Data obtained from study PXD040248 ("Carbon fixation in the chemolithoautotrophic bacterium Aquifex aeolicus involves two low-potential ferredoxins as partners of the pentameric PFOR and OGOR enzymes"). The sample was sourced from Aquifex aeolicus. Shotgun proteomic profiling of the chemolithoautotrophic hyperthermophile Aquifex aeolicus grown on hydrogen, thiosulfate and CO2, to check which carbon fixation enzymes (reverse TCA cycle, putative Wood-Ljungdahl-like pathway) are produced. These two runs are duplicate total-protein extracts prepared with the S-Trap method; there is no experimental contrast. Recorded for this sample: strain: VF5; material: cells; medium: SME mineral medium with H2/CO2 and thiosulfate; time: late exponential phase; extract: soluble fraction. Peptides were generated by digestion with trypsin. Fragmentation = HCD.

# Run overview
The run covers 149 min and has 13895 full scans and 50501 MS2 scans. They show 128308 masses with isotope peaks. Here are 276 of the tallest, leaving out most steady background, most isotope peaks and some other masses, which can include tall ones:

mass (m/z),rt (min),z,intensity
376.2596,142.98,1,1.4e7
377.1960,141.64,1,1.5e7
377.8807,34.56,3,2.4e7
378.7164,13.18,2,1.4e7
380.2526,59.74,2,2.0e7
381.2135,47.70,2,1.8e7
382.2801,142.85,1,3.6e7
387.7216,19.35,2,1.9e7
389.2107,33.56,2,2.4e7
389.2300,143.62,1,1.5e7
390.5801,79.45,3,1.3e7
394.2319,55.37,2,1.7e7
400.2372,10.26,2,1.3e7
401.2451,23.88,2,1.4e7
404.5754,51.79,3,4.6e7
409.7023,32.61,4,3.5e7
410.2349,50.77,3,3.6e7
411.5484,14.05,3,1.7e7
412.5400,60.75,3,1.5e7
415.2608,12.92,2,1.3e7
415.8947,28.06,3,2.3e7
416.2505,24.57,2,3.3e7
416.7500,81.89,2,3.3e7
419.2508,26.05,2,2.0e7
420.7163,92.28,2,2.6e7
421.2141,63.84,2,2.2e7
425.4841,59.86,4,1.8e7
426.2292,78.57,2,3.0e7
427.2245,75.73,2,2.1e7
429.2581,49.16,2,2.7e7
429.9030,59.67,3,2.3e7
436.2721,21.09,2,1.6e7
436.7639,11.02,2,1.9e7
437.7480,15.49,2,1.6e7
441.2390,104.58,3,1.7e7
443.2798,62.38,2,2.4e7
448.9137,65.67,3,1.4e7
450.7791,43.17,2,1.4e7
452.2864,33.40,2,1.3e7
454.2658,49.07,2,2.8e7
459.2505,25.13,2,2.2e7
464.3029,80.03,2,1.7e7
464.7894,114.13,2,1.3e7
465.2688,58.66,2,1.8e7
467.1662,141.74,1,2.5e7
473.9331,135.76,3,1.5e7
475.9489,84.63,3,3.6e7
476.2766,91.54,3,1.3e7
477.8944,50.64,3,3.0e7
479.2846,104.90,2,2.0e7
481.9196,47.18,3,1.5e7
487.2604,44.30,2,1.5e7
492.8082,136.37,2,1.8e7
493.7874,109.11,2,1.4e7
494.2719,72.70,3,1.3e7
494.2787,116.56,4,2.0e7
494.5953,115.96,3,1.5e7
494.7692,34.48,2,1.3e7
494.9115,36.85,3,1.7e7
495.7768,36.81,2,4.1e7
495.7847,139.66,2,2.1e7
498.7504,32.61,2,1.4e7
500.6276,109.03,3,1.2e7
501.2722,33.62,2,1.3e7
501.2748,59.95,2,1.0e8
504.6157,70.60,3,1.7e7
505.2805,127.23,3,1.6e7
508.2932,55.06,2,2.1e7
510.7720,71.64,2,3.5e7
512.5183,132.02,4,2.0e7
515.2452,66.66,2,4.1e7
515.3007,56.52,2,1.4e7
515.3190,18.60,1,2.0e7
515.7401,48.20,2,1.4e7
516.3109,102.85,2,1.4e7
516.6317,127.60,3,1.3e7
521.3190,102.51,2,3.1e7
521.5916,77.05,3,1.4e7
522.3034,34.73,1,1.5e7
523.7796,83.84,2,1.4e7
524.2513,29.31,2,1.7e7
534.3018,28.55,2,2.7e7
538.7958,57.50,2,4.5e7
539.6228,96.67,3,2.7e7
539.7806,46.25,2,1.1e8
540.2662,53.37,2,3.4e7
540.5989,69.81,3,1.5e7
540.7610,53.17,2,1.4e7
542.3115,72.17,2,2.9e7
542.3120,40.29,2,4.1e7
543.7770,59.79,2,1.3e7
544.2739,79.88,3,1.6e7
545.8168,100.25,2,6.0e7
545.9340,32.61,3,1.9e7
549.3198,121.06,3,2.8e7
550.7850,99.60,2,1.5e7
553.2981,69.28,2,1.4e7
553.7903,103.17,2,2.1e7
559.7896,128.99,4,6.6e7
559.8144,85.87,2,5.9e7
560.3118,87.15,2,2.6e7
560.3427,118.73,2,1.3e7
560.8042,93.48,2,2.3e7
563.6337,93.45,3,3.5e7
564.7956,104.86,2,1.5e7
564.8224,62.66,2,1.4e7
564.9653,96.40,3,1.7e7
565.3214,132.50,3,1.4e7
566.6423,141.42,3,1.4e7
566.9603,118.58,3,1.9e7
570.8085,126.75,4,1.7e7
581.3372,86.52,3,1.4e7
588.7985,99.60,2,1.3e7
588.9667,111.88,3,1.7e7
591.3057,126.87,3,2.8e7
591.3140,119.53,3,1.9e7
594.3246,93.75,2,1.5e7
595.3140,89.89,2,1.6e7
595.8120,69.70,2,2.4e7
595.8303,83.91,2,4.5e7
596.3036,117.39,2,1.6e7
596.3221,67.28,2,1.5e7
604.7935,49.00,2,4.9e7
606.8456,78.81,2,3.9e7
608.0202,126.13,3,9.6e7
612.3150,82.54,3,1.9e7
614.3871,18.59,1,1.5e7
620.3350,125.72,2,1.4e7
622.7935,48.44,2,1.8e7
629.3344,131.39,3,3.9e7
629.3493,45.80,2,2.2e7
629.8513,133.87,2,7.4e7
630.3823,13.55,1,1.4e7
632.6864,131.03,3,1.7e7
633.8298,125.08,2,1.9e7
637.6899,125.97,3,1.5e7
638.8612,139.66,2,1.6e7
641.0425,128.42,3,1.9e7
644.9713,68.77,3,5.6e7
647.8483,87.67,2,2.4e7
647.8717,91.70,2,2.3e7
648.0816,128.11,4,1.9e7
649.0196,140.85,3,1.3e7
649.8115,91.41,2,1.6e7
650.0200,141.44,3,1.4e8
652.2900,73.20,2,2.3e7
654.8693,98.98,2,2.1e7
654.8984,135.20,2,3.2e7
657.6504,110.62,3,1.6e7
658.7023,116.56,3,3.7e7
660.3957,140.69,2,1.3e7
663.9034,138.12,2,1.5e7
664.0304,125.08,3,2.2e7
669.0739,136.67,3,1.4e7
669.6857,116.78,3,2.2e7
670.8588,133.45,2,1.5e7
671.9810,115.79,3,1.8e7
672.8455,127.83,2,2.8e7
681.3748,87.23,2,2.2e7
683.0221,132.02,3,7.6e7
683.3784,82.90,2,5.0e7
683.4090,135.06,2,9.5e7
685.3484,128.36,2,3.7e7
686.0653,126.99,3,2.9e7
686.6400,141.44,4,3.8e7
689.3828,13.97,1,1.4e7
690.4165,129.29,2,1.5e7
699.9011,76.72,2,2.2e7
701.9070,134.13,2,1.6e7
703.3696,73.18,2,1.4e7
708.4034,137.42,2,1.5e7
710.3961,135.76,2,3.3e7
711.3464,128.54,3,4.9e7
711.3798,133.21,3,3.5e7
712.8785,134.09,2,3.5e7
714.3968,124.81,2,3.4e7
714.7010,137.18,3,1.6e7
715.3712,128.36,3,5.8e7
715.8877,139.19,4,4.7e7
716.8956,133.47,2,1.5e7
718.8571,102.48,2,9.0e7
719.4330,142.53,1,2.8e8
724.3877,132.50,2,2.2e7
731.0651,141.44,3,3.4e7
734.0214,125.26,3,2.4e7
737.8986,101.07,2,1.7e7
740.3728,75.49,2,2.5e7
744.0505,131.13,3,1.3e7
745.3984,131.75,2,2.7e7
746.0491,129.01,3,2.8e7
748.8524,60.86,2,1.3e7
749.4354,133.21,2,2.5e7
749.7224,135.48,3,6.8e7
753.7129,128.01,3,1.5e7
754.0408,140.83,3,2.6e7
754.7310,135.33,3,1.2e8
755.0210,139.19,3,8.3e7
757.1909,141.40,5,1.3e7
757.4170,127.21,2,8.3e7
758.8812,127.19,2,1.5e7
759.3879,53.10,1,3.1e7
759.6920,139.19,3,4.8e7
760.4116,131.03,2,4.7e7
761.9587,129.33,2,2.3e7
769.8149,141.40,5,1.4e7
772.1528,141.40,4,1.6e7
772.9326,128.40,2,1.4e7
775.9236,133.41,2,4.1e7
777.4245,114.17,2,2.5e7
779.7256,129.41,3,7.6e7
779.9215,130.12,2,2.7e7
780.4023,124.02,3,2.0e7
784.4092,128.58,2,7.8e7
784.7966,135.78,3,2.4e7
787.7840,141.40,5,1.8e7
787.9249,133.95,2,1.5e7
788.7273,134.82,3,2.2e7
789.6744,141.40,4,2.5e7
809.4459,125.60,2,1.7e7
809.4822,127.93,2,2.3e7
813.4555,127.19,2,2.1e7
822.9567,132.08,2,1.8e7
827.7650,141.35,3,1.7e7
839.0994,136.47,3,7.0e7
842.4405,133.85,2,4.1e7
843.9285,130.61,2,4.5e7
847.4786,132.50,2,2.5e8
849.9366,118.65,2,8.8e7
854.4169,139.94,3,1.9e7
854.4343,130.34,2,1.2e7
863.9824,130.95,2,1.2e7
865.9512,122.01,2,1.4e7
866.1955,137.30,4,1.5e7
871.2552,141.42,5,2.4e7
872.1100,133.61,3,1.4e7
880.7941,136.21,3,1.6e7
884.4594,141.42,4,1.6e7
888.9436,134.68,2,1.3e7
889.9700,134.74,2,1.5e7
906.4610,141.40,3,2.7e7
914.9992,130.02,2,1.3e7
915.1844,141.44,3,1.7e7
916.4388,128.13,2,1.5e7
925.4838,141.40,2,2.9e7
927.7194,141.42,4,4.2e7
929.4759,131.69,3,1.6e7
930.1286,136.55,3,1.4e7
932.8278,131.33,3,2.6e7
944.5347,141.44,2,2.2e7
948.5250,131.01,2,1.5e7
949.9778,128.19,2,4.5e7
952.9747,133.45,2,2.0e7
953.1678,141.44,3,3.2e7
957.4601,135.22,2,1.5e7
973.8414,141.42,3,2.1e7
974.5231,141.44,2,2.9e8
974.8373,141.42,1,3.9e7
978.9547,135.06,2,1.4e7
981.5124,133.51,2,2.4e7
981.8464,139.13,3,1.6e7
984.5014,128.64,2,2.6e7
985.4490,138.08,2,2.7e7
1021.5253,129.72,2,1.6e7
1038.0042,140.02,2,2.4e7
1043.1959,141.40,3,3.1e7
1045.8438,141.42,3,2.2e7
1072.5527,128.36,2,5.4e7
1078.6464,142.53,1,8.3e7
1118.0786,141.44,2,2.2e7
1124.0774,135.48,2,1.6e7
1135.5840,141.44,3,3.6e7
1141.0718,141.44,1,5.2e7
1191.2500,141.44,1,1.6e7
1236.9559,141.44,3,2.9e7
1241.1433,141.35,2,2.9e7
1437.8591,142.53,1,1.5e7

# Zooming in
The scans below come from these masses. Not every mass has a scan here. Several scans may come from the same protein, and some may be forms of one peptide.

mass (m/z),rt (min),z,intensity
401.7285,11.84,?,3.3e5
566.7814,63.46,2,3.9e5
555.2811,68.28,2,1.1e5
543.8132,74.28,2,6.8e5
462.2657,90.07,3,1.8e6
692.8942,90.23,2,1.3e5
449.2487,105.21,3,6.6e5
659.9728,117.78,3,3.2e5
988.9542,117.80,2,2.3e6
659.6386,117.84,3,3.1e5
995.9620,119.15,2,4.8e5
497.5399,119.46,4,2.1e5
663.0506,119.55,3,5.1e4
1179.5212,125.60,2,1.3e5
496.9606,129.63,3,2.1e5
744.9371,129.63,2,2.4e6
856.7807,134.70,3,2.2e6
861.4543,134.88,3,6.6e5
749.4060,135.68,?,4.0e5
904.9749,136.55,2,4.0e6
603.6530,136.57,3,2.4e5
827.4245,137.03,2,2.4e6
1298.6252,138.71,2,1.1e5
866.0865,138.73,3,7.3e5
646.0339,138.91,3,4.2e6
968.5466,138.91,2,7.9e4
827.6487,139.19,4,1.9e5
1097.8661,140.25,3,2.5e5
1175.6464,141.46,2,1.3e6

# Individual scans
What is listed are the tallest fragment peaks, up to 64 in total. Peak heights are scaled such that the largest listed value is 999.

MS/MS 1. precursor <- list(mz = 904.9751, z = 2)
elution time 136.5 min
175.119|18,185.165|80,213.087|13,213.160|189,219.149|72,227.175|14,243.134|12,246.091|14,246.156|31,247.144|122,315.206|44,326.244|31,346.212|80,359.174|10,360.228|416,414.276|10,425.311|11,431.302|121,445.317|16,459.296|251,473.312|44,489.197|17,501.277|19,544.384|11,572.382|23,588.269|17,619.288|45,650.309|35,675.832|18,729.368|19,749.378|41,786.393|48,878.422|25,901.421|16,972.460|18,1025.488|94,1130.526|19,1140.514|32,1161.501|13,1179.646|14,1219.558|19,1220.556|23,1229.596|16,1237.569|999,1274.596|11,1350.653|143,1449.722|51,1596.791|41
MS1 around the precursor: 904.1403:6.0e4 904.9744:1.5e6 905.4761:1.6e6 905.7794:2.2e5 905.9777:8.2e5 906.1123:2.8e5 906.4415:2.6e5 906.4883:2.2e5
Peak annotations:
- 175.119: y1
- 246.156: y2
- 650.309: y6
- 749.378: y7
- 878.422: y8
- 1025.488: y9
- 1140.514: y10
- 1237.569: y11
- 619.288: y11++
- 1350.653: y12
- 675.832: y12++
- 1449.722: y13
- 1596.791: y14
- 213.160: b2
- 360.228: b3
- 459.296: b4
- 572.382: b5
- 1219.558: y11-H2O
- 185.165: a2
- 431.302: a4
- 544.384: a5
- 213.087: PD internal
- 219.149: VF-CO internal
- 247.144: VF internal
- 346.212: VFV internal
- 489.197: PDFE internal
- 588.269: PDFEV internal
- 1220.556: y11-H2O isotope
Suggested sequence: IVFVIPDFEVSTSEAR
Confidence: 99%
Source protein: Homoserine kinase (thrB, O67332)

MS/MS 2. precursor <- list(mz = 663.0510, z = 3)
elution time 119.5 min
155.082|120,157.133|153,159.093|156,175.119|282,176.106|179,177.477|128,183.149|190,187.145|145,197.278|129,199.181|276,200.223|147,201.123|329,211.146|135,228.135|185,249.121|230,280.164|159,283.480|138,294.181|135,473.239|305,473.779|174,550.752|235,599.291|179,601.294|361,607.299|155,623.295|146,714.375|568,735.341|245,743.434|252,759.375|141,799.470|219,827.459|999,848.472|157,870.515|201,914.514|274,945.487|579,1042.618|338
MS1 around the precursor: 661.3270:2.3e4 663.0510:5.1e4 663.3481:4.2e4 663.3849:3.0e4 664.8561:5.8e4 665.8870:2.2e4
Peak annotations:
- 294.181: y2
- 848.472: y8
- 249.121: b2
- 799.470: b7
- 914.514: b8
- 1042.618: b9
Suggested sequence: FTVVRVPDKPGIAAEIFK
Confidence: 90%
Source protein: Aspartokinase (lysC, O67221)

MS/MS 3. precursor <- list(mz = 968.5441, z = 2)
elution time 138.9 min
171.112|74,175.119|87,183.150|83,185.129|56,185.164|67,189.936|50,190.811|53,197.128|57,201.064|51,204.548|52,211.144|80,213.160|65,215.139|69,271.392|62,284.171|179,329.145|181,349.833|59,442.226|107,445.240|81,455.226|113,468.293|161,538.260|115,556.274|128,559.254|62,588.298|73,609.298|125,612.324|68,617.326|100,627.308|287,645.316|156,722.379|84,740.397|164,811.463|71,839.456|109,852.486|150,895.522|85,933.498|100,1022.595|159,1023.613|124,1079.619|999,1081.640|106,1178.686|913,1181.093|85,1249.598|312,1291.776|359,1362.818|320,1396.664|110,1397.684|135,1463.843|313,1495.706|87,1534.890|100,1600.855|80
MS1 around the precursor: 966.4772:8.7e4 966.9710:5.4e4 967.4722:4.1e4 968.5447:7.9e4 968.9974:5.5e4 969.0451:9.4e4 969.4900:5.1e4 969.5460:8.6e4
Peak annotations:
- 284.171: y2
- 468.293: y4
- 852.486: y8
- 1022.595: y10
- 1079.619: y11
- 1178.686: y12
- 1291.776: y13
- 1362.818: y14
- 1463.843: y15
- 1534.890: y16
- 811.463: y17++
- 171.112: b2
- 645.316: b8
- 455.226: b6-H2O
- 556.274: b7-H2O
- 627.308: b8-H2O
- 740.397: b9-H2O
- 839.456: b10-H2O
- 617.326: a8
- 185.129: AI internal
- 185.164: IV-CO internal
- 213.160: IV internal
Suggested sequence: GLGSSATAIVGGIEAALALHK
Confidence: 99%
Source protein: Homoserine kinase (thrB, O67332)

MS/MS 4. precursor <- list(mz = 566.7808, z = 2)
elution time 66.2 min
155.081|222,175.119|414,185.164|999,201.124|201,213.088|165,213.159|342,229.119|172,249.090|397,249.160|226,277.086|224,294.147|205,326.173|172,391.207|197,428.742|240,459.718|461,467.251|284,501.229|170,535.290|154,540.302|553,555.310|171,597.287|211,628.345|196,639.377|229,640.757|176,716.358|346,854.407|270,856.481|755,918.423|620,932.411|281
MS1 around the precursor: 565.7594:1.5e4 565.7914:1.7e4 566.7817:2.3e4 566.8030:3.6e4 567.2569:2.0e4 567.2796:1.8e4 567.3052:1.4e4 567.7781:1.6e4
Peak annotations: no assignments
Suggested sequence: unassigned

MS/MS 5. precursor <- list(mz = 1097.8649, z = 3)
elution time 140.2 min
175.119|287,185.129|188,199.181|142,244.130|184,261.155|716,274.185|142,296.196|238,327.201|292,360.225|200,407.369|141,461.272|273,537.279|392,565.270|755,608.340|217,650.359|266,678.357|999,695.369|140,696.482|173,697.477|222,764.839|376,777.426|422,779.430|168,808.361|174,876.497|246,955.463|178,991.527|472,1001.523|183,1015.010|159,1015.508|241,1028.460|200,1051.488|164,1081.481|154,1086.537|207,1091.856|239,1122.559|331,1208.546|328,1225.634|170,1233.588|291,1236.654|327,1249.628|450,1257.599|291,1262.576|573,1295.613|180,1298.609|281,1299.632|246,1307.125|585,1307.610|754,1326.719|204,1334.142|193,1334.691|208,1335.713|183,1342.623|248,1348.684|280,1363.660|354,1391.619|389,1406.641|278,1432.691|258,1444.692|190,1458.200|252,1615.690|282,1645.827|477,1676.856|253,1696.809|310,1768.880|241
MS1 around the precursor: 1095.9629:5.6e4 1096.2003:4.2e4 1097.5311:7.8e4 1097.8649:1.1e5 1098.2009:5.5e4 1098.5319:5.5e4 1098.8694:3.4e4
Peak annotations:
- 261.155: y2
- 360.225: y3
- 461.272: y4
- 608.340: y5
- 695.369: y6
- 1262.576: y11
- 1391.619: y12
- 764.839: y13++
- 1615.690: y14
- 808.361: y14++
- 1028.460: y18++
- 1257.599: y22++
- 1307.125: y23++
- 1363.660: y24++
- 185.129: b2
- 565.270: b6
- 678.357: b7
- 777.426: b8
- 876.497: b9
- 991.527: b10
- 1122.559: b11
- 1334.691: b13
- 1015.010: b19++
- 1298.609: b24++
- 244.130: y2-NH3
- 1406.641: b26-H2O++
- 537.279: a6
- 650.359: a7
- 1091.856: parent-NH3+++
- 1015.508: b19++ isotope
Suggested sequence: ALGDAHIVVDMIVQNVSHEGYTDMSFTVNK with an M+1 precursor
Confidence: 95%
Source protein: Aspartokinase (lysC, O67221)

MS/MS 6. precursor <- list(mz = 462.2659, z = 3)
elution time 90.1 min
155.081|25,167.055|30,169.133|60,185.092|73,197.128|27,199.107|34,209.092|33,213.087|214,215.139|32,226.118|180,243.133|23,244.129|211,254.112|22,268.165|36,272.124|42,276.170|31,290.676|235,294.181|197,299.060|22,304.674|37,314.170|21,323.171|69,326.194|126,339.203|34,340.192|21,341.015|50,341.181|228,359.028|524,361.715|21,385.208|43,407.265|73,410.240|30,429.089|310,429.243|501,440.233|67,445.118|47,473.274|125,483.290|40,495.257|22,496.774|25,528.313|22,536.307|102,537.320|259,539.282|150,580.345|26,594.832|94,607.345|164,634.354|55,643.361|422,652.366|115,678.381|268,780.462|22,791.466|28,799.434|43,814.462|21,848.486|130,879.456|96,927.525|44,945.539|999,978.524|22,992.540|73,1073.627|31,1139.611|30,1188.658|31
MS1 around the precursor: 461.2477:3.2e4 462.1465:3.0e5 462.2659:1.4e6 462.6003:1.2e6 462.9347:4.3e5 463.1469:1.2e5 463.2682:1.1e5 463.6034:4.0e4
Peak annotations:
- 294.181: y2
- 407.265: y3
- 536.307: y4
- 607.345: y5
- 678.381: y6
- 791.466: y7
- 848.486: y8
- 945.539: y9
- 473.274: y9++
- 1073.627: y10
- 537.320: y10++
- 1188.658: y11
- 594.832: y11++
- 643.361: y12++
- 429.243: y12+++
- 197.128: b2
- 978.524: b10
- 276.170: y2-H2O
- 927.525: y9-H2O
- 528.313: y10-H2O++
- 634.354: y12-H2O++
- 169.133: a2
- 155.081: PG internal
- 185.092: PD-CO internal
- 213.087: PD internal
- 215.139: EI-CO internal
- 243.133: EI internal
- 244.129: DK internal
- 254.112: AAE-H2O internal
- 268.165: PGI internal
- 272.124: AAE internal
- 314.170: AEI internal
- 339.203: PGIA internal
- 341.181: PDK internal
- 385.208: IAAE internal
- 410.240: PGIAA internal
- 495.257: PDKPG internal
- 539.282: PGIAAE internal
Suggested sequence: VPDKPGIAAEIFK
Confidence: 99%
Source protein: Aspartokinase (lysC, O67221)

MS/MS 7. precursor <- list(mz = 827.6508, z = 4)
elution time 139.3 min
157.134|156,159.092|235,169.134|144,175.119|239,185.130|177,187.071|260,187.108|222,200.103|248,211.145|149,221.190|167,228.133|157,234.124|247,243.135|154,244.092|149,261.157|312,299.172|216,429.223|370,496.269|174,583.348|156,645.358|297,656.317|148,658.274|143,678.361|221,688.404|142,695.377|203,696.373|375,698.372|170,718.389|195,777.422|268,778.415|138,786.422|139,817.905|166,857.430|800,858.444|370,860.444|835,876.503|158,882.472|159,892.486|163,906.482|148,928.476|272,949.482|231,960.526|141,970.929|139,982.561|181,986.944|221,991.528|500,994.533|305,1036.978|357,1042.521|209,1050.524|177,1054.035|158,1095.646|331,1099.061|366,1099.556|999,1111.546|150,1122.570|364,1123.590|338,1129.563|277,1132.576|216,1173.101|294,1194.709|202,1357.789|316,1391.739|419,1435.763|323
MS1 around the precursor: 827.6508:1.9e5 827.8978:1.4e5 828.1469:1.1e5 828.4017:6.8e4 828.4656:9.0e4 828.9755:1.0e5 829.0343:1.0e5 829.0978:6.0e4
Peak annotations:
- 261.157: y2
- 695.377: y6
- 986.944: y17++
- 185.130: b2
- 678.361: b7
- 876.503: b9
- 991.528: b10
- 496.269: b10++
- 1122.570: b11
- 778.415: y7-CH4SO
- 157.134: a2
Suggested sequence: ALGDAHIVVDMIVQNVSHEGYTDM[Oxidation]SFTVNK with an M+1 precursor
Confidence: 90%
Source protein: Aspartokinase (lysC, O67221)

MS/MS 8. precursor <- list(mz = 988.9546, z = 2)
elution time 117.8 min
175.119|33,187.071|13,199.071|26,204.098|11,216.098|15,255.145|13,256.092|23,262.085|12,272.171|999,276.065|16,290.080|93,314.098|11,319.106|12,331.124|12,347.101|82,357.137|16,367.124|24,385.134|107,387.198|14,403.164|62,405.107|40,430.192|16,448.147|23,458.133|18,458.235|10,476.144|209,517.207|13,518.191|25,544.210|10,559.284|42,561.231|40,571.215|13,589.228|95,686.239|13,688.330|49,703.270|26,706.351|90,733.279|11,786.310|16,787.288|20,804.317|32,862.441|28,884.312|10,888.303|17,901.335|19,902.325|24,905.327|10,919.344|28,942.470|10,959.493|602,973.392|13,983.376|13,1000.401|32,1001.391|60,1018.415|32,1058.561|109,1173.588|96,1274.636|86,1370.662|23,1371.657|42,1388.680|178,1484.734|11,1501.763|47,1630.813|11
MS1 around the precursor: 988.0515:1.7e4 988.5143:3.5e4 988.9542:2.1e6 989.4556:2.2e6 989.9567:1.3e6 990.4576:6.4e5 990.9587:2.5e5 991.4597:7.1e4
Peak annotations:
- 175.119: y1
- 272.171: y2
- 387.198: y3
- 458.235: y4
- 559.284: y5
- 706.351: y6
- 862.441: y8
- 959.493: y9
- 1058.561: y10
- 1173.588: y11
- 1274.636: y12
- 1388.680: y13
- 1501.763: y14
- 1630.813: y15
- 187.071: b2
- 347.101: b3
- 476.144: b4
- 589.228: b5
- 703.270: b6
- 804.317: b7
- 919.344: b8
- 1018.415: b9
- 255.145: y2-NH3
- 942.470: y9-NH3
- 1370.662: y13-H2O
- 1371.657: y13-NH3
- 1484.734: y14-NH3
- 458.133: b4-H2O
- 571.215: b5-H2O
- 686.239: b6-NH3
- 786.310: b7-H2O
- 787.288: b7-NH3
- 901.335: b8-H2O
- 902.325: b8-NH3
- 1000.401: b9-H2O
- 1001.391: b9-NH3
- 319.106: a3
- 448.147: a4
- 561.231: a5
- 216.098: NT internal
- 262.085: C[Carbamidomethyl]E-CO internal
- 276.065: DC[Carbamidomethyl] internal
- 290.080: C[Carbamidomethyl]E internal
- 331.124: NTD internal
- 403.164: C[Carbamidomethyl]EI internal
- 405.107: DC[Carbamidomethyl]E internal
- 430.192: NTDV internal
- 517.207: C[Carbamidomethyl]EIN internal
- 518.191: DC[Carbamidomethyl]EI internal
Suggested sequence: ADC[Carbamidomethyl]EINTDVPGVFTADPR
Confidence: 99%
Source protein: Aspartokinase (lysC, O67221)

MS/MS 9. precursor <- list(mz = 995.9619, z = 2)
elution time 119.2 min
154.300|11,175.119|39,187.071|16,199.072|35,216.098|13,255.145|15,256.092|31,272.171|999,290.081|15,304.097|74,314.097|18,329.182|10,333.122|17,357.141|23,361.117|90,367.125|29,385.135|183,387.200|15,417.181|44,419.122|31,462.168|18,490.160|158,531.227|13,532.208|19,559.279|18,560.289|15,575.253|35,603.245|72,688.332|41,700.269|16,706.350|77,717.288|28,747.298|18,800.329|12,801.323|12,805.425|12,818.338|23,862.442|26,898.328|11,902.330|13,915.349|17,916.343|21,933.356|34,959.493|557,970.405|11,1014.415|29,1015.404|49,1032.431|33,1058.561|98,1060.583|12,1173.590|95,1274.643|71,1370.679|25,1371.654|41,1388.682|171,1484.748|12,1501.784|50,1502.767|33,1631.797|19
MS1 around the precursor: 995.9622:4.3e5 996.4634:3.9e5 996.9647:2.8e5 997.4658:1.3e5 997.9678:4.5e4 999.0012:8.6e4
Compared with scan 8, this peptide measures about 14.01 Da heavier. Shared peaks include scan 8's y5, y6, y8, y9, y10, y11, y12 and y13. Moved by the same mass: scan 8's b3 to 361.117, b4 to 490.160, b5 to 603.245, b6 to 717.288, b7 to 818.338.
Peak annotations:
- 175.119: y1
- 272.171: y2
- 387.200: y3
- 559.279: y5
- 706.350: y6
- 805.425: y7
- 862.442: y8
- 959.493: y9
- 1058.561: y10
- 1173.590: y11
- 1274.643: y12
- 1388.682: y13
- 187.071: b2
- 361.117: b3
- 490.160: b4
- 603.245: b5
- 717.288: b6
- 818.338: b7
- 933.356: b8
- 1032.431: b9
- 255.145: y2-NH3
- 1370.679: y13-H2O
- 1371.654: y13-NH3
- 1484.748: y14-NH3
- 800.329: b7-H2O
- 915.349: b8-H2O
- 916.343: b8-NH3
- 1014.415: b9-H2O
- 1015.404: b9-NH3
- 333.122: a3
- 462.168: a4
- 575.253: a5
- 216.098: NT internal
- 290.081: DC[Propionamide] internal
- 304.097: C[Propionamide]E internal
- 329.182: INT internal
- 417.181: C[Propionamide]EI internal
- 419.122: DC[Propionamide]E internal
- 531.227: C[Propionamide]EIN internal
- 532.208: DC[Propionamide]EI internal
Suggested sequence: ADC[Propionamide]EINTDVPGVFTADPR
Confidence: 75%
Source protein: Aspartokinase (lysC, O67221), if the peptide is right

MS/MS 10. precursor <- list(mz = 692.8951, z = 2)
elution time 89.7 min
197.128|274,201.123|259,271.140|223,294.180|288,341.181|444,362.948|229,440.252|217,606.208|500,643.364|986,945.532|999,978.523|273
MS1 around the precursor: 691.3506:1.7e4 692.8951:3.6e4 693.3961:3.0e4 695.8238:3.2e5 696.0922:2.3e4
The same neutral mass as scan 6, at another charge and at about the same time. Shared peaks include scan 6's b2, b10, y2, y9 and y12++.
Peak annotations:
- 294.180: y2
- 945.532: y9
- 643.364: y12++
- 197.128: b2
- 440.252: b4
- 978.523: b10
- 341.181: PDK internal
Suggested sequence: VPDKPGIAAEIFK
Confidence: 90%
Source protein: Aspartokinase (lysC, O67221)

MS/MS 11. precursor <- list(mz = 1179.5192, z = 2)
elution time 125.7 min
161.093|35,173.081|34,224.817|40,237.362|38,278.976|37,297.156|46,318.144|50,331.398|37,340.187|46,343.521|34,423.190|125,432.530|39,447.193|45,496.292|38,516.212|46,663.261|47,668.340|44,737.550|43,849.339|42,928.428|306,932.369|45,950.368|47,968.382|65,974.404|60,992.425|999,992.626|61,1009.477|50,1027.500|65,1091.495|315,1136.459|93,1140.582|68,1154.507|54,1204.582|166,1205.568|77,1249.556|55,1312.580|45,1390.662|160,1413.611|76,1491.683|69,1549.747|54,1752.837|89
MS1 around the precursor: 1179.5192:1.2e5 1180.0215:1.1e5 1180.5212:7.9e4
Peak annotations:
- 992.425: y8
- 1091.495: y9
- 1204.582: y10
- 1390.662: y11
- 423.190: b4
- 968.382: b9
- 928.428: y8-CH4SO
- 974.404: y8-H2O
- 1027.500: y9-CH4SO
- 1140.582: y10-CH4SO
- 318.144: b3-H2O
- 663.261: b6-H2O
- 849.339: b8-H2O
- 950.368: b9-H2O
- 1136.459: b10-H2O
- 1249.556: b11-H2O
- 161.093: a2
- 496.292: WIVP internal
Suggested sequence: STFSEEEGTWIVPEDEVM[Oxidation]EK
Confidence: 90%
Source protein: Aspartokinase (lysC, O67221)

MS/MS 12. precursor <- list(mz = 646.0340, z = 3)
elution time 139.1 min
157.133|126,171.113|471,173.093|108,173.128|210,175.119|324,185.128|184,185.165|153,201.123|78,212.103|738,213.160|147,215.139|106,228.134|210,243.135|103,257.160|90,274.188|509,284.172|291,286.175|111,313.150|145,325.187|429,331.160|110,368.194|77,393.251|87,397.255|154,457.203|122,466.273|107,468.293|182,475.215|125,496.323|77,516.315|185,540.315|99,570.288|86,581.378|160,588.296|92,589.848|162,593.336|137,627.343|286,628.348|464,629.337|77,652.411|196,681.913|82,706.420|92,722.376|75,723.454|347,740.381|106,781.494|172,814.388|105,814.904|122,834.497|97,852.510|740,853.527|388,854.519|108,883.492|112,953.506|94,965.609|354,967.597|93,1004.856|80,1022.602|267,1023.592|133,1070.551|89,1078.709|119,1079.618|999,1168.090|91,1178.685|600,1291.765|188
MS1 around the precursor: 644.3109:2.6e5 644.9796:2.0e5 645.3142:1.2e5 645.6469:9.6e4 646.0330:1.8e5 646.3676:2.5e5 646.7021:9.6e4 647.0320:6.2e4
The same neutral mass as scan 3, at another charge and at about the same time. Shared peaks include scan 3's b2, y2, y4, y10, y11, y12 and y13.
Peak annotations:
- 284.172: y2
- 397.255: y3
- 468.293: y4
- 581.378: y5
- 652.411: y6
- 723.454: y7
- 1022.602: y10
- 1079.618: y11
- 540.315: y11++
- 1178.685: y12
- 589.848: y12++
- 1291.765: y13
- 681.913: y14++
- 883.492: y19++
- 171.113: b2
- 228.134: b3
- 706.420: y7-NH3
- 953.506: b12-H2O
- 157.133: AI-CO internal
- 173.093: AT internal
- 185.128: AI internal
- 185.165: IV-CO internal
- 213.160: IV internal
- 215.139: IE-CO internal
- 243.135: IE internal
- 286.175: TAI internal
- 331.160: SATA internal
Suggested sequence: GLGSSATAIVGGIEAALALHK
Confidence: 99%
Source protein: Homoserine kinase (thrB, O67332)

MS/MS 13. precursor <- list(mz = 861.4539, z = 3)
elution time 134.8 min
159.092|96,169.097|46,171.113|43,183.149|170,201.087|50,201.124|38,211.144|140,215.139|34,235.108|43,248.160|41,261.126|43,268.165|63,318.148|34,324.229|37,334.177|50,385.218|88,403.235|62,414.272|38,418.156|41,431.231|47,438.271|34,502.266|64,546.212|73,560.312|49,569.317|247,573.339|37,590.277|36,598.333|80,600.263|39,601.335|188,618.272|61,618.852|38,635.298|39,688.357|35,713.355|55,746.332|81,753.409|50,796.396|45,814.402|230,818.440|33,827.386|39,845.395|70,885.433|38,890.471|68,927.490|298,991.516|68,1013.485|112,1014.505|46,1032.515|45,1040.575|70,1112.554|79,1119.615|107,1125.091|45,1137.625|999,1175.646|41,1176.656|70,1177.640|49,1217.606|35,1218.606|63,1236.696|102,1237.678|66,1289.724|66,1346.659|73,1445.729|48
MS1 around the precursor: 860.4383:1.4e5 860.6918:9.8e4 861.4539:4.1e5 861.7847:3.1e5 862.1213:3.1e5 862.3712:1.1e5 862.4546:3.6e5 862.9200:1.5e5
Peak annotations:
- 248.160: y2
- 385.218: y3
- 598.333: y5
- 713.355: y6
- 814.402: y7
- 927.490: y8
- 1040.575: y9
- 1137.625: y10
- 569.317: y10++
- 1236.696: y11
- 618.852: y11++
- 991.516: y17++
- 1125.091: y20++
- 171.113: b2
- 334.177: b3
- 431.231: b4
- 502.266: b5
- 601.335: b6
- 1032.515: b10
- 1218.606: b11
- 1346.659: b12
- 1445.729: b13
- 796.396: y7-H2O
- 1119.615: y10-H2O
- 560.312: y10-H2O++
- 1014.505: b10-H2O
- 403.235: a4
- 573.339: a6
- 169.097: PA internal
- 183.149: PI-CO internal
- 201.124: SL internal
- 211.144: PI internal
- 215.139: IT internal
- 268.165: PAV internal
- 324.229: PII internal
- 418.156: C[Propionamide]GW internal
- 438.271: QVPI internal
- 546.212: C[Propionamide]GWQ internal
- 159.092: Imm-W
Suggested sequence: LGYPAVSLC[Propionamide]GWQVPIITDNVHTK
Confidence: 70%
Source protein: Aspartokinase (lysC, O67221), if the peptide is right

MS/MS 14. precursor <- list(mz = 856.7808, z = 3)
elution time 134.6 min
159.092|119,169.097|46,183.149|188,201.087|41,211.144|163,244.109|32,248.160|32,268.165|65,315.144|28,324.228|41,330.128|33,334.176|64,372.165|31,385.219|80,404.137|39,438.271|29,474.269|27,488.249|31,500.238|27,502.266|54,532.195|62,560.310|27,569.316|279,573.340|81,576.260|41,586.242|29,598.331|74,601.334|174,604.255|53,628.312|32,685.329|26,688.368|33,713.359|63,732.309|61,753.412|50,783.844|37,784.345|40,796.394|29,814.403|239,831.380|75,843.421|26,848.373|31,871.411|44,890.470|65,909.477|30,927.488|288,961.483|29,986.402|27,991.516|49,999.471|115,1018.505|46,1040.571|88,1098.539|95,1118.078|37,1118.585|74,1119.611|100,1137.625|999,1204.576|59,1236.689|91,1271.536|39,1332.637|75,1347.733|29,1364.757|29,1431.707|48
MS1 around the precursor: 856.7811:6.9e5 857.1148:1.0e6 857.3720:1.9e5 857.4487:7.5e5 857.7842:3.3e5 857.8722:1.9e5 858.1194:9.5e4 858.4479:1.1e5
Peak annotations:
- 248.160: y2
- 385.219: y3
- 598.331: y5
- 713.359: y6
- 814.403: y7
- 927.488: y8
- 1040.571: y9
- 1137.625: y10
- 569.316: y10++
- 1236.689: y11
- 1364.757: y12
- 1118.078: y20++
- 334.176: b3
- 502.266: b5
- 601.334: b6
- 688.368: b7
- 961.483: b9
- 1018.505: b10
- 1204.576: b11
- 1332.637: b12
- 1431.707: b13
- 796.394: y7-H2O
- 909.477: y8-H2O
- 1119.611: y10-H2O
- 560.310: y10-H2O++
- 1347.733: y12-NH3
- 474.269: a5
- 573.340: a6
- 169.097: PA internal
- 183.149: PI-CO internal
- 211.144: PI internal
- 244.109: GW internal
- 268.165: PAV internal
- 315.144: WQ internal
- 324.228: PII internal
- 372.165: GWQ internal
- 404.137: C[Carbamidomethyl]GW internal
- 438.271: QVPI internal
- 532.195: C[Carbamidomethyl]GWQ internal
- 628.312: PAVSLC[Carbamidomethyl] internal
- 159.092: Imm-W
- 1118.585: y20++ isotope
Suggested sequence: LGYPAVSLC[Carbamidomethyl]GWQVPIITDNVHTK
Confidence: 99%
Source protein: Aspartokinase (lysC, O67221)

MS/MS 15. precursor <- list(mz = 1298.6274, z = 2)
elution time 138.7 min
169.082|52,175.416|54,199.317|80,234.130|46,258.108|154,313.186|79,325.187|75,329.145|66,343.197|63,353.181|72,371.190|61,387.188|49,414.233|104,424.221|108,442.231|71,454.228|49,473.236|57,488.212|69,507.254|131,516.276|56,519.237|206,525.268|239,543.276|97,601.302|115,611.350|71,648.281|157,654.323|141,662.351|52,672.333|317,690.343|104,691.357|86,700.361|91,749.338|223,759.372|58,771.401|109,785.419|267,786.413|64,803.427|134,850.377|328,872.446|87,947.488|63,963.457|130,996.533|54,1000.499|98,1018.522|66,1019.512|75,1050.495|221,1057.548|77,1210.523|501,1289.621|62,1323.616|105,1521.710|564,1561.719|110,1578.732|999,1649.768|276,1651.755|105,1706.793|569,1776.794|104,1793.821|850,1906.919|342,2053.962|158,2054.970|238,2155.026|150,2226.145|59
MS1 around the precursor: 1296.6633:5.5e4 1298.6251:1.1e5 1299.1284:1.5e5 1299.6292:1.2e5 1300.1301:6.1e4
Peak annotations:
- 519.237: y4
- 648.281: y5
- 749.338: y6
- 850.377: y7
- 963.457: y8
- 1050.495: y9
- 1210.523: y10
- 1323.616: y11
- 1521.710: y13
- 1578.732: y14
- 1649.768: y15
- 1706.793: y16
- 1793.821: y17
- 1906.919: y18
- 2053.962: y19
- 2155.026: y20
- 258.108: b3
- 371.190: b4
- 442.231: b5
- 543.276: b6
- 690.343: b7
- 803.427: b8
- 947.488: b10
- 1018.522: b11
- 387.188: y3-H2O
- 1561.719: y14-NH3
- 1776.794: y17-NH3
- 353.181: b4-H2O
- 424.221: b5-H2O
- 525.268: b6-H2O
- 672.333: b7-H2O
- 785.419: b8-H2O
- 872.446: b9-H2O
- 1000.499: b11-H2O
- 1057.548: b12-H2O
- 343.197: a4
- 414.233: a5
- 662.351: a7
- 1289.621: parent-H2O++
- 313.186: GALA internal
- 2054.970: y19 isotope
Suggested sequence: EGALATFLSGAGPTIC[Carbamidomethyl]SLTTENEEK
Confidence: 99%
Source protein: Homoserine kinase (thrB, O67332)

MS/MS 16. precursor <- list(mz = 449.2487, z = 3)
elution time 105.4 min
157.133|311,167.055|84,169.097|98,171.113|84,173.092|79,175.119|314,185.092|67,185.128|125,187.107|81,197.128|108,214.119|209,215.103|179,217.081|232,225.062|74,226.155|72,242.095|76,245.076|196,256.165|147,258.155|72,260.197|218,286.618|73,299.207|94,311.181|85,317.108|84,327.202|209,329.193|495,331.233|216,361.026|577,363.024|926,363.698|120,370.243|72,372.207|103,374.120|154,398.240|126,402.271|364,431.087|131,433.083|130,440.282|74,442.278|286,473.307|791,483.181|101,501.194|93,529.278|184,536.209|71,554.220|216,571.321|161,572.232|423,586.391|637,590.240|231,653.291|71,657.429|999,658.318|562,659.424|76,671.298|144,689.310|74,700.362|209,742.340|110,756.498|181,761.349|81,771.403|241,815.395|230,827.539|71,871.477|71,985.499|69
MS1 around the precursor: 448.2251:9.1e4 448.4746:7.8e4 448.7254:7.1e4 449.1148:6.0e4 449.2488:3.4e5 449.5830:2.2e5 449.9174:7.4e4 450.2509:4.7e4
Peak annotations:
- 260.197: y2
- 331.233: y3
- 402.271: y4
- 473.307: y5
- 586.391: y6
- 657.429: y7
- 756.498: y8
- 827.539: y9
- 317.108: b4
- 590.240: b7
- 689.310: b8
- 501.194: b6-H2O
- 572.232: b7-H2O
- 671.298: b8-H2O
- 742.340: b9-H2O
- 214.119: AAA internal
- 256.165: ALA internal
- 327.202: ALAA internal
Suggested sequence: GGSDTTAVALAAALK
Confidence: 99%
Source protein: Aspartokinase (lysC, O67221)

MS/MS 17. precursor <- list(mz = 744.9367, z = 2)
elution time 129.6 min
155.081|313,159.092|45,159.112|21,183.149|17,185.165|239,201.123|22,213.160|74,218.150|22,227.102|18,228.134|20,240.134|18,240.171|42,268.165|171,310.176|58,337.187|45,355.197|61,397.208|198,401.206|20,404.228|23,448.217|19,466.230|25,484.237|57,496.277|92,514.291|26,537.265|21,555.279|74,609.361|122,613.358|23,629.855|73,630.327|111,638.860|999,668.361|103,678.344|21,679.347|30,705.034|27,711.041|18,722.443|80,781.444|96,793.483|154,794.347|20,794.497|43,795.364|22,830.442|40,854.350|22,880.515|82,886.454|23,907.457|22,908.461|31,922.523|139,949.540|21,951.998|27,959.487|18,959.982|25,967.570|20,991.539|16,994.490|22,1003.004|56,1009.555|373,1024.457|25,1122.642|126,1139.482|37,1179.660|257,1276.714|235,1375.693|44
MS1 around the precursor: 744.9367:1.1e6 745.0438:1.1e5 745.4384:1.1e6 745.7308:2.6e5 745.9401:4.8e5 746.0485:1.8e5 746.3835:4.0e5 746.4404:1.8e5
Peak annotations:
- 310.176: y2
- 397.208: y3
- 496.277: y4
- 609.361: y5
- 722.443: y6
- 793.483: y7
- 922.523: y8
- 1009.555: y9
- 1122.642: y10
- 1179.660: y11
- 1276.714: y12
- 638.860: y12++
- 213.160: b2
- 880.515: b9
- 991.539: y9-H2O
- 629.855: y12-H2O++
- 185.165: a2
- 155.081: PG internal
- 201.123: LS internal
- 268.165: PGL internal
- 355.197: PGLS internal
- 401.206: LSEA internal
- 484.237: PGLSE internal
- 555.279: PGLSEA internal
Suggested sequence: LVPGLSEAILVSYK
Confidence: 99%
Source protein: Homoserine kinase (thrB, O67332)

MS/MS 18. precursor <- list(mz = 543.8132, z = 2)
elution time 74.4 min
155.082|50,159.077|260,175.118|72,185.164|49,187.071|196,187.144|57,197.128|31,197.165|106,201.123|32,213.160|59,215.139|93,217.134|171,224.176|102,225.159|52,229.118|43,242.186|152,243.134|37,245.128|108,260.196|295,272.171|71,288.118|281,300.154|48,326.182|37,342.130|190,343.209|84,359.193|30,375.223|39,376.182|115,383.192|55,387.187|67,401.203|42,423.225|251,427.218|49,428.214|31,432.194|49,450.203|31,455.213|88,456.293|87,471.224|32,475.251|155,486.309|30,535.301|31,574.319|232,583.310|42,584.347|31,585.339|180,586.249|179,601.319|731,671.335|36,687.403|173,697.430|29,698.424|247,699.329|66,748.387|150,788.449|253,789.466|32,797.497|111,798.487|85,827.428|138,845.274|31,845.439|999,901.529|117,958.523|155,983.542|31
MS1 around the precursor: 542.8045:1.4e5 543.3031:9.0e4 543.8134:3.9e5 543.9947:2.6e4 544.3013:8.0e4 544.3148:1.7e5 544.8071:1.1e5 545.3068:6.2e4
Peak annotations:
- 260.196: y2
- 375.223: y3
- 601.319: y5
- 748.387: y6
- 845.439: y7
- 423.225: y7++
- 958.523: y8
- 242.186: b2
- 486.309: b4
- 827.428: b7
- 583.310: y5-H2O
- 224.176: b2-H2O
- 225.159: b2-NH3
- 535.301: parent-NH3++
- 201.123: DI-CO internal
- 217.134: PF-CO internal
- 229.118: DI internal
- 245.128: PF internal
- 342.130: PED internal
- 455.213: PEDI internal
- 471.224: PFPE internal
- 586.249: PFPED internal
Suggested sequence: KLPFPEDIK
Confidence: 99%
Source protein: Homoserine kinase (thrB, O67332)

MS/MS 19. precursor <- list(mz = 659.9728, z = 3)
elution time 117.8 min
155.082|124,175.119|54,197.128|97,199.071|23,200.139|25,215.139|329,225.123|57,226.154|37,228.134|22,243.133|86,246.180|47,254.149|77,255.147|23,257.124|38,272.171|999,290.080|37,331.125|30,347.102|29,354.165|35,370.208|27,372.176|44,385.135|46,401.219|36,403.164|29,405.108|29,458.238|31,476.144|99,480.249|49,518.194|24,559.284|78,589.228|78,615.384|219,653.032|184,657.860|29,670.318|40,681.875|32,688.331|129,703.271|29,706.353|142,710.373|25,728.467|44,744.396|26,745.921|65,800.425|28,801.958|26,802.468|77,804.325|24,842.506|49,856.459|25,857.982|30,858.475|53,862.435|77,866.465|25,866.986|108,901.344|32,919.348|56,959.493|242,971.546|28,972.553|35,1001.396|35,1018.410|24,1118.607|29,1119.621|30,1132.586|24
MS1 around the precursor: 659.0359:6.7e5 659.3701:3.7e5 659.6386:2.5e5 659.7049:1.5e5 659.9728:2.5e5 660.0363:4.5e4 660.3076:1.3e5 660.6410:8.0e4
Peak annotations:
- 175.119: y1
- 272.171: y2
- 458.238: y4
- 559.284: y5
- 706.353: y6
- 862.435: y8
- 959.493: y9
- 480.249: y9++
- 347.102: b3
- 476.144: b4
- 589.228: b5
- 703.271: b6
- 804.325: b7
- 919.348: b8
- 1018.410: b9
- 255.147: y2-NH3
- 901.344: b8-H2O
- 1001.396: b9-NH3
- 155.082: PG internal
- 197.128: VP internal
- 200.139: IN-CO internal
- 215.139: EI-CO internal
- 225.123: EI-H2O internal
- 228.134: IN internal
- 243.133: EI internal
- 254.149: VPG internal
- 290.080: C[Carbamidomethyl]E internal
- 331.125: NTD internal
- 401.219: PGVF internal
- 403.164: C[Carbamidomethyl]EI internal
- 405.108: DC[Carbamidomethyl]E internal
- 518.194: DC[Carbamidomethyl]EI internal
Suggested sequence: ADC[Carbamidomethyl]EINTDVPGVFTADPR with an M+1 precursor
Confidence: 99%
Source protein: Aspartokinase (lysC, O67221)

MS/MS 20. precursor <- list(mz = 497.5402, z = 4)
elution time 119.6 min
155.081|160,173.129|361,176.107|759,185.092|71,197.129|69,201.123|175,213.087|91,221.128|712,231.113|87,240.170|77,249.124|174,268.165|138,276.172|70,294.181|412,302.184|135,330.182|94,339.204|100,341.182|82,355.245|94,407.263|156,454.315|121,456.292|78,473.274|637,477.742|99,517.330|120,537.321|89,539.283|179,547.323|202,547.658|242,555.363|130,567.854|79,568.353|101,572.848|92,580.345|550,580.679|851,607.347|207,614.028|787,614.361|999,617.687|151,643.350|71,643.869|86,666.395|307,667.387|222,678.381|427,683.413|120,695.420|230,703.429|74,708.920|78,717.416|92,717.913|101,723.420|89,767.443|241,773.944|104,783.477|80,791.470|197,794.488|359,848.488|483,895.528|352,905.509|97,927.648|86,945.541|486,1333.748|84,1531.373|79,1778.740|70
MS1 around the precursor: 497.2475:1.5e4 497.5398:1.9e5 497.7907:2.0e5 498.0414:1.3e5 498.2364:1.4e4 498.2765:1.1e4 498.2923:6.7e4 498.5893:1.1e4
Same neutral mass as scan 2, at another charge and at about the same time. The peaks in common include scan 2's b2, y2 and y8.
Peak annotations:
- 294.181: y2
- 407.263: y3
- 607.347: y5
- 678.381: y6
- 791.470: y7
- 848.488: y8
- 945.541: y9
- 473.274: y9++
- 537.321: y10++
- 547.323: y15+++
- 580.345: y16+++
- 614.028: y17+++
- 249.124: b2
- 302.184: b5++
- 276.172: y2-H2O
- 231.113: b2-H2O
- 330.182: b3-H2O
- 717.416: b14-H2O++
- 717.913: b14-NH3++
- 221.128: a2
- 155.081: PG internal
- 173.129: TV-CO internal
- 185.092: PD-CO internal
- 197.129: VP internal
- 201.123: TV internal
- 213.087: PD internal
- 268.165: PGI internal
- 339.204: PGIA internal
- 341.182: PDK internal
- 355.245: VVR internal
- 454.315: VVRV internal
- 456.292: TVVR internal
- 539.283: PGIAAE internal
- 547.658: y15+++ isotope
- 580.679: y16+++ isotope
- 614.361: y17+++ isotope
Suggested sequence: FTVVRVPDKPGIAAEIFK
Confidence: 99%
Source protein: Aspartokinase (lysC, O67221)

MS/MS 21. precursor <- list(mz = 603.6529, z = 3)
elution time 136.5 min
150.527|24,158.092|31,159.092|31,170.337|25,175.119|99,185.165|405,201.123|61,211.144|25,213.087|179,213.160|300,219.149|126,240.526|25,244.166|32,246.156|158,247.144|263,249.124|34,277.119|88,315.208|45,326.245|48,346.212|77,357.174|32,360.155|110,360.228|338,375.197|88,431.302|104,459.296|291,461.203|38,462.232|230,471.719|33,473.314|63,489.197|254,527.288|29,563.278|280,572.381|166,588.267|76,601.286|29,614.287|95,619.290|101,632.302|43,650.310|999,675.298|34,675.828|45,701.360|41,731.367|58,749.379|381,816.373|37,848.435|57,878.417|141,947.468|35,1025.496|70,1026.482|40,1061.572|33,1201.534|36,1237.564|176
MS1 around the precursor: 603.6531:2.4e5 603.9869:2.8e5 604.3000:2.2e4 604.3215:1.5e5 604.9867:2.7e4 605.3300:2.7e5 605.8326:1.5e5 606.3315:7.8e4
The same neutral mass as scan 1, in a different charge state and at about the same time. Shared peaks include scan 1's y2, y6, y7, y8, y9, y11, y11++ and y12++.
Peak annotations:
- 175.119: y1
- 246.156: y2
- 375.197: y3
- 462.232: y4
- 563.278: y5
- 650.310: y6
- 749.379: y7
- 878.417: y8
- 1025.496: y9
- 1237.564: y11
- 619.290: y11++
- 675.828: y12++
- 848.435: y15++
- 213.160: b2
- 360.228: b3
- 459.296: b4
- 572.381: b5
- 158.092: y1-NH3
- 632.302: y6-H2O
- 731.367: y7-H2O
- 185.165: a2
- 431.302: a4
- 211.144: IP internal
- 213.087: PD internal
- 219.149: VF-CO internal
- 247.144: VF internal
- 249.124: FE-CO internal
- 277.119: FE internal
- 346.212: VFV internal
- 360.155: PDF internal
- 489.197: PDFE internal
- 588.267: PDFEV internal
- 675.298: PDFEVS internal
Suggested sequence: IVFVIPDFEVSTSEAR
Confidence: 99%
Source protein: Homoserine kinase (thrB, O67332)

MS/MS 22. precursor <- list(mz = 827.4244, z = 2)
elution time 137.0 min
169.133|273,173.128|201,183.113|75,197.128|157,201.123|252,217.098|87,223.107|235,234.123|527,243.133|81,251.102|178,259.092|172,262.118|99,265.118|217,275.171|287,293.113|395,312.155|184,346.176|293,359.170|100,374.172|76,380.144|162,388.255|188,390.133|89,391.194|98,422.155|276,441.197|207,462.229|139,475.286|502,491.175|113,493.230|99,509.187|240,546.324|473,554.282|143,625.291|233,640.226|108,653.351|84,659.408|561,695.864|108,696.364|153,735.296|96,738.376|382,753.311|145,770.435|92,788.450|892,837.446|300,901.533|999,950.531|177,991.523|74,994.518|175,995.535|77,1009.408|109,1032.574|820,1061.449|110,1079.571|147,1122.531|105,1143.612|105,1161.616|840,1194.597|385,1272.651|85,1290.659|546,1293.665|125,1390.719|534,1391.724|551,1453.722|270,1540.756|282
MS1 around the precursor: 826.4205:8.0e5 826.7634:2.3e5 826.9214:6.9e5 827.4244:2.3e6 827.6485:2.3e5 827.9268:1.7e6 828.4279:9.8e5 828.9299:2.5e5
Peak annotations:
- 275.171: y3
- 388.255: y4
- 475.286: y5
- 546.324: y6
- 659.408: y7
- 788.450: y8
- 901.533: y9
- 1032.574: y10
- 1161.616: y11
- 1290.659: y12
- 1453.722: y13
- 1540.756: y14
- 201.123: b2
- 493.230: b4
- 753.311: b6
- 770.435: y8-H2O
- 1143.612: y11-H2O
- 1272.651: y12-H2O
- 183.113: b2-H2O
- 346.176: b3-H2O
- 735.296: b6-H2O
- 173.128: a2
- 223.107: SY-CO internal
- 243.133: LE internal
- 251.102: SY internal
- 259.092: EE internal
- 265.118: YE-CO internal
- 293.113: YE internal
- 374.172: EML internal
- 380.144: SYE internal
- 390.133: EEM internal
- 422.155: YEE internal
- 509.187: SYEE internal
Suggested sequence: ISYEEMLELASLGAK
Confidence: 99%
Source protein: Aspartokinase (lysC, O67221)
Apparently also in the isolation window: NFPVDELVLYASER [z=2] - b2 262.118, b3 359.170, y3 391.194, y4 462.229, y5 625.291, y6 738.376, y7 837.446, y8 950.531, y9 1079.571, y10 1194.597, y11 1293.665, y12 1390.719

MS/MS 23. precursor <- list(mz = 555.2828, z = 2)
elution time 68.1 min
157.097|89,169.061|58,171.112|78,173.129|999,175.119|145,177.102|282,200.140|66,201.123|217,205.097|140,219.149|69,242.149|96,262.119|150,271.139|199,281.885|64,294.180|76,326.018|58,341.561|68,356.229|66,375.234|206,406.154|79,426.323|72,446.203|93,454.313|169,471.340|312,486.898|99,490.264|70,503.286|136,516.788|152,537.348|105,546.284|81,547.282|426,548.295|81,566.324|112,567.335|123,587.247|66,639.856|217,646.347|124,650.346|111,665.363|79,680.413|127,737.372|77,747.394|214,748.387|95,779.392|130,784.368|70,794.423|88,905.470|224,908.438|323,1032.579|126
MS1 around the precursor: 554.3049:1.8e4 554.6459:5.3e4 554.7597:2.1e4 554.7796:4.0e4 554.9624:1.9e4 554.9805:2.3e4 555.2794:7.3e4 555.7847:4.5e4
Peak annotations:
- 175.119: y1
- 747.394: y7
- 905.470: y9
- 205.097: b2
- 262.119: b3
- 177.102: a2
- 546.284: parent-H2O++
Suggested sequence: FGGTSVGSLER
Confidence: 90%
Source protein: a variant or close relative of Aspartokinase (lysC, O67221)
Apparently also in the isolation window: TVEEFINEK [z=2] - b2 201.123, y4 503.286, y5 650.346, y6 779.392, y7 908.438

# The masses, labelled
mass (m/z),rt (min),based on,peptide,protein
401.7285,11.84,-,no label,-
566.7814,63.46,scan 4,no label,-
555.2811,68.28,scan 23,FGGTSVGSLER,a variant or close relative of lysC
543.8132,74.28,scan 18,KLPFPEDIK,thrB
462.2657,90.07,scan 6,VPDKPGIAAEIFK,lysC
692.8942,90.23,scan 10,VPDKPGIAAEIFK,lysC
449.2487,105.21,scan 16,GGSDTTAVALAAALK,lysC
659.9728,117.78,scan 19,ADC[Carbamidomethyl]EINTDVPGVFTADPR with an M+1 precursor,lysC
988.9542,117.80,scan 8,ADC[Carbamidomethyl]EINTDVPGVFTADPR,lysC
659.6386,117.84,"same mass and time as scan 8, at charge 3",ADC[Carbamidomethyl]EINTDVPGVFTADPR,lysC
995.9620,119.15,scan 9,ADC[Propionamide]EINTDVPGVFTADPR (uncertain),"lysC, if the peptide is right"
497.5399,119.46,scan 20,FTVVRVPDKPGIAAEIFK,lysC
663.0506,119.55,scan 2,FTVVRVPDKPGIAAEIFK,lysC
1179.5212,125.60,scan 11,STFSEEEGTWIVPEDEVM[Oxidation]EK,lysC
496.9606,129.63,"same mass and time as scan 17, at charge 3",LVPGLSEAILVSYK,thrB
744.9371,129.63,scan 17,LVPGLSEAILVSYK,thrB
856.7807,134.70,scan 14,LGYPAVSLC[Carbamidomethyl]GWQVPIITDNVHTK,lysC
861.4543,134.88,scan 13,LGYPAVSLC[Propionamide]GWQVPIITDNVHTK (uncertain),"lysC, if the peptide is right"
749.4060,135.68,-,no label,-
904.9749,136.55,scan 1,IVFVIPDFEVSTSEAR,thrB
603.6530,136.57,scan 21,IVFVIPDFEVSTSEAR,thrB
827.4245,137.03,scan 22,ISYEEMLELASLGAK,lysC
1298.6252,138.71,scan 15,EGALATFLSGAGPTIC[Carbamidomethyl]SLTTENEEK,thrB
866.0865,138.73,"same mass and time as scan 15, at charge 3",EGALATFLSGAGPTIC[Carbamidomethyl]SLTTENEEK,thrB
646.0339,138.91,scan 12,GLGSSATAIVGGIEAALALHK,thrB
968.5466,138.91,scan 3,GLGSSATAIVGGIEAALALHK,thrB
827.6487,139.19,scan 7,ALGDAHIVVDMIVQNVSHEGYTDM[Oxidation]SFTVNK with an M+1 precursor,lysC
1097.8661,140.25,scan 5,ALGDAHIVVDMIVQNVSHEGYTDMSFTVNK with an M+1 precursor,lysC
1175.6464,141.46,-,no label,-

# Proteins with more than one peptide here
- Scans 1, 3, 12, 15, 17, 18 and 21: 5 peptides of Homoserine kinase (thrB, O67332). These scans cover residues 88-108, 152-176 and 226-264 of its 297 residues.
- Scans 2, 5, 6, 7, 8, 10, 11, 14, 16, 19, 20, 22 and 23: 9 peptides of Aspartokinase (lysC, O67221) or of its close relatives. Scans 9 and 13 may belong here too.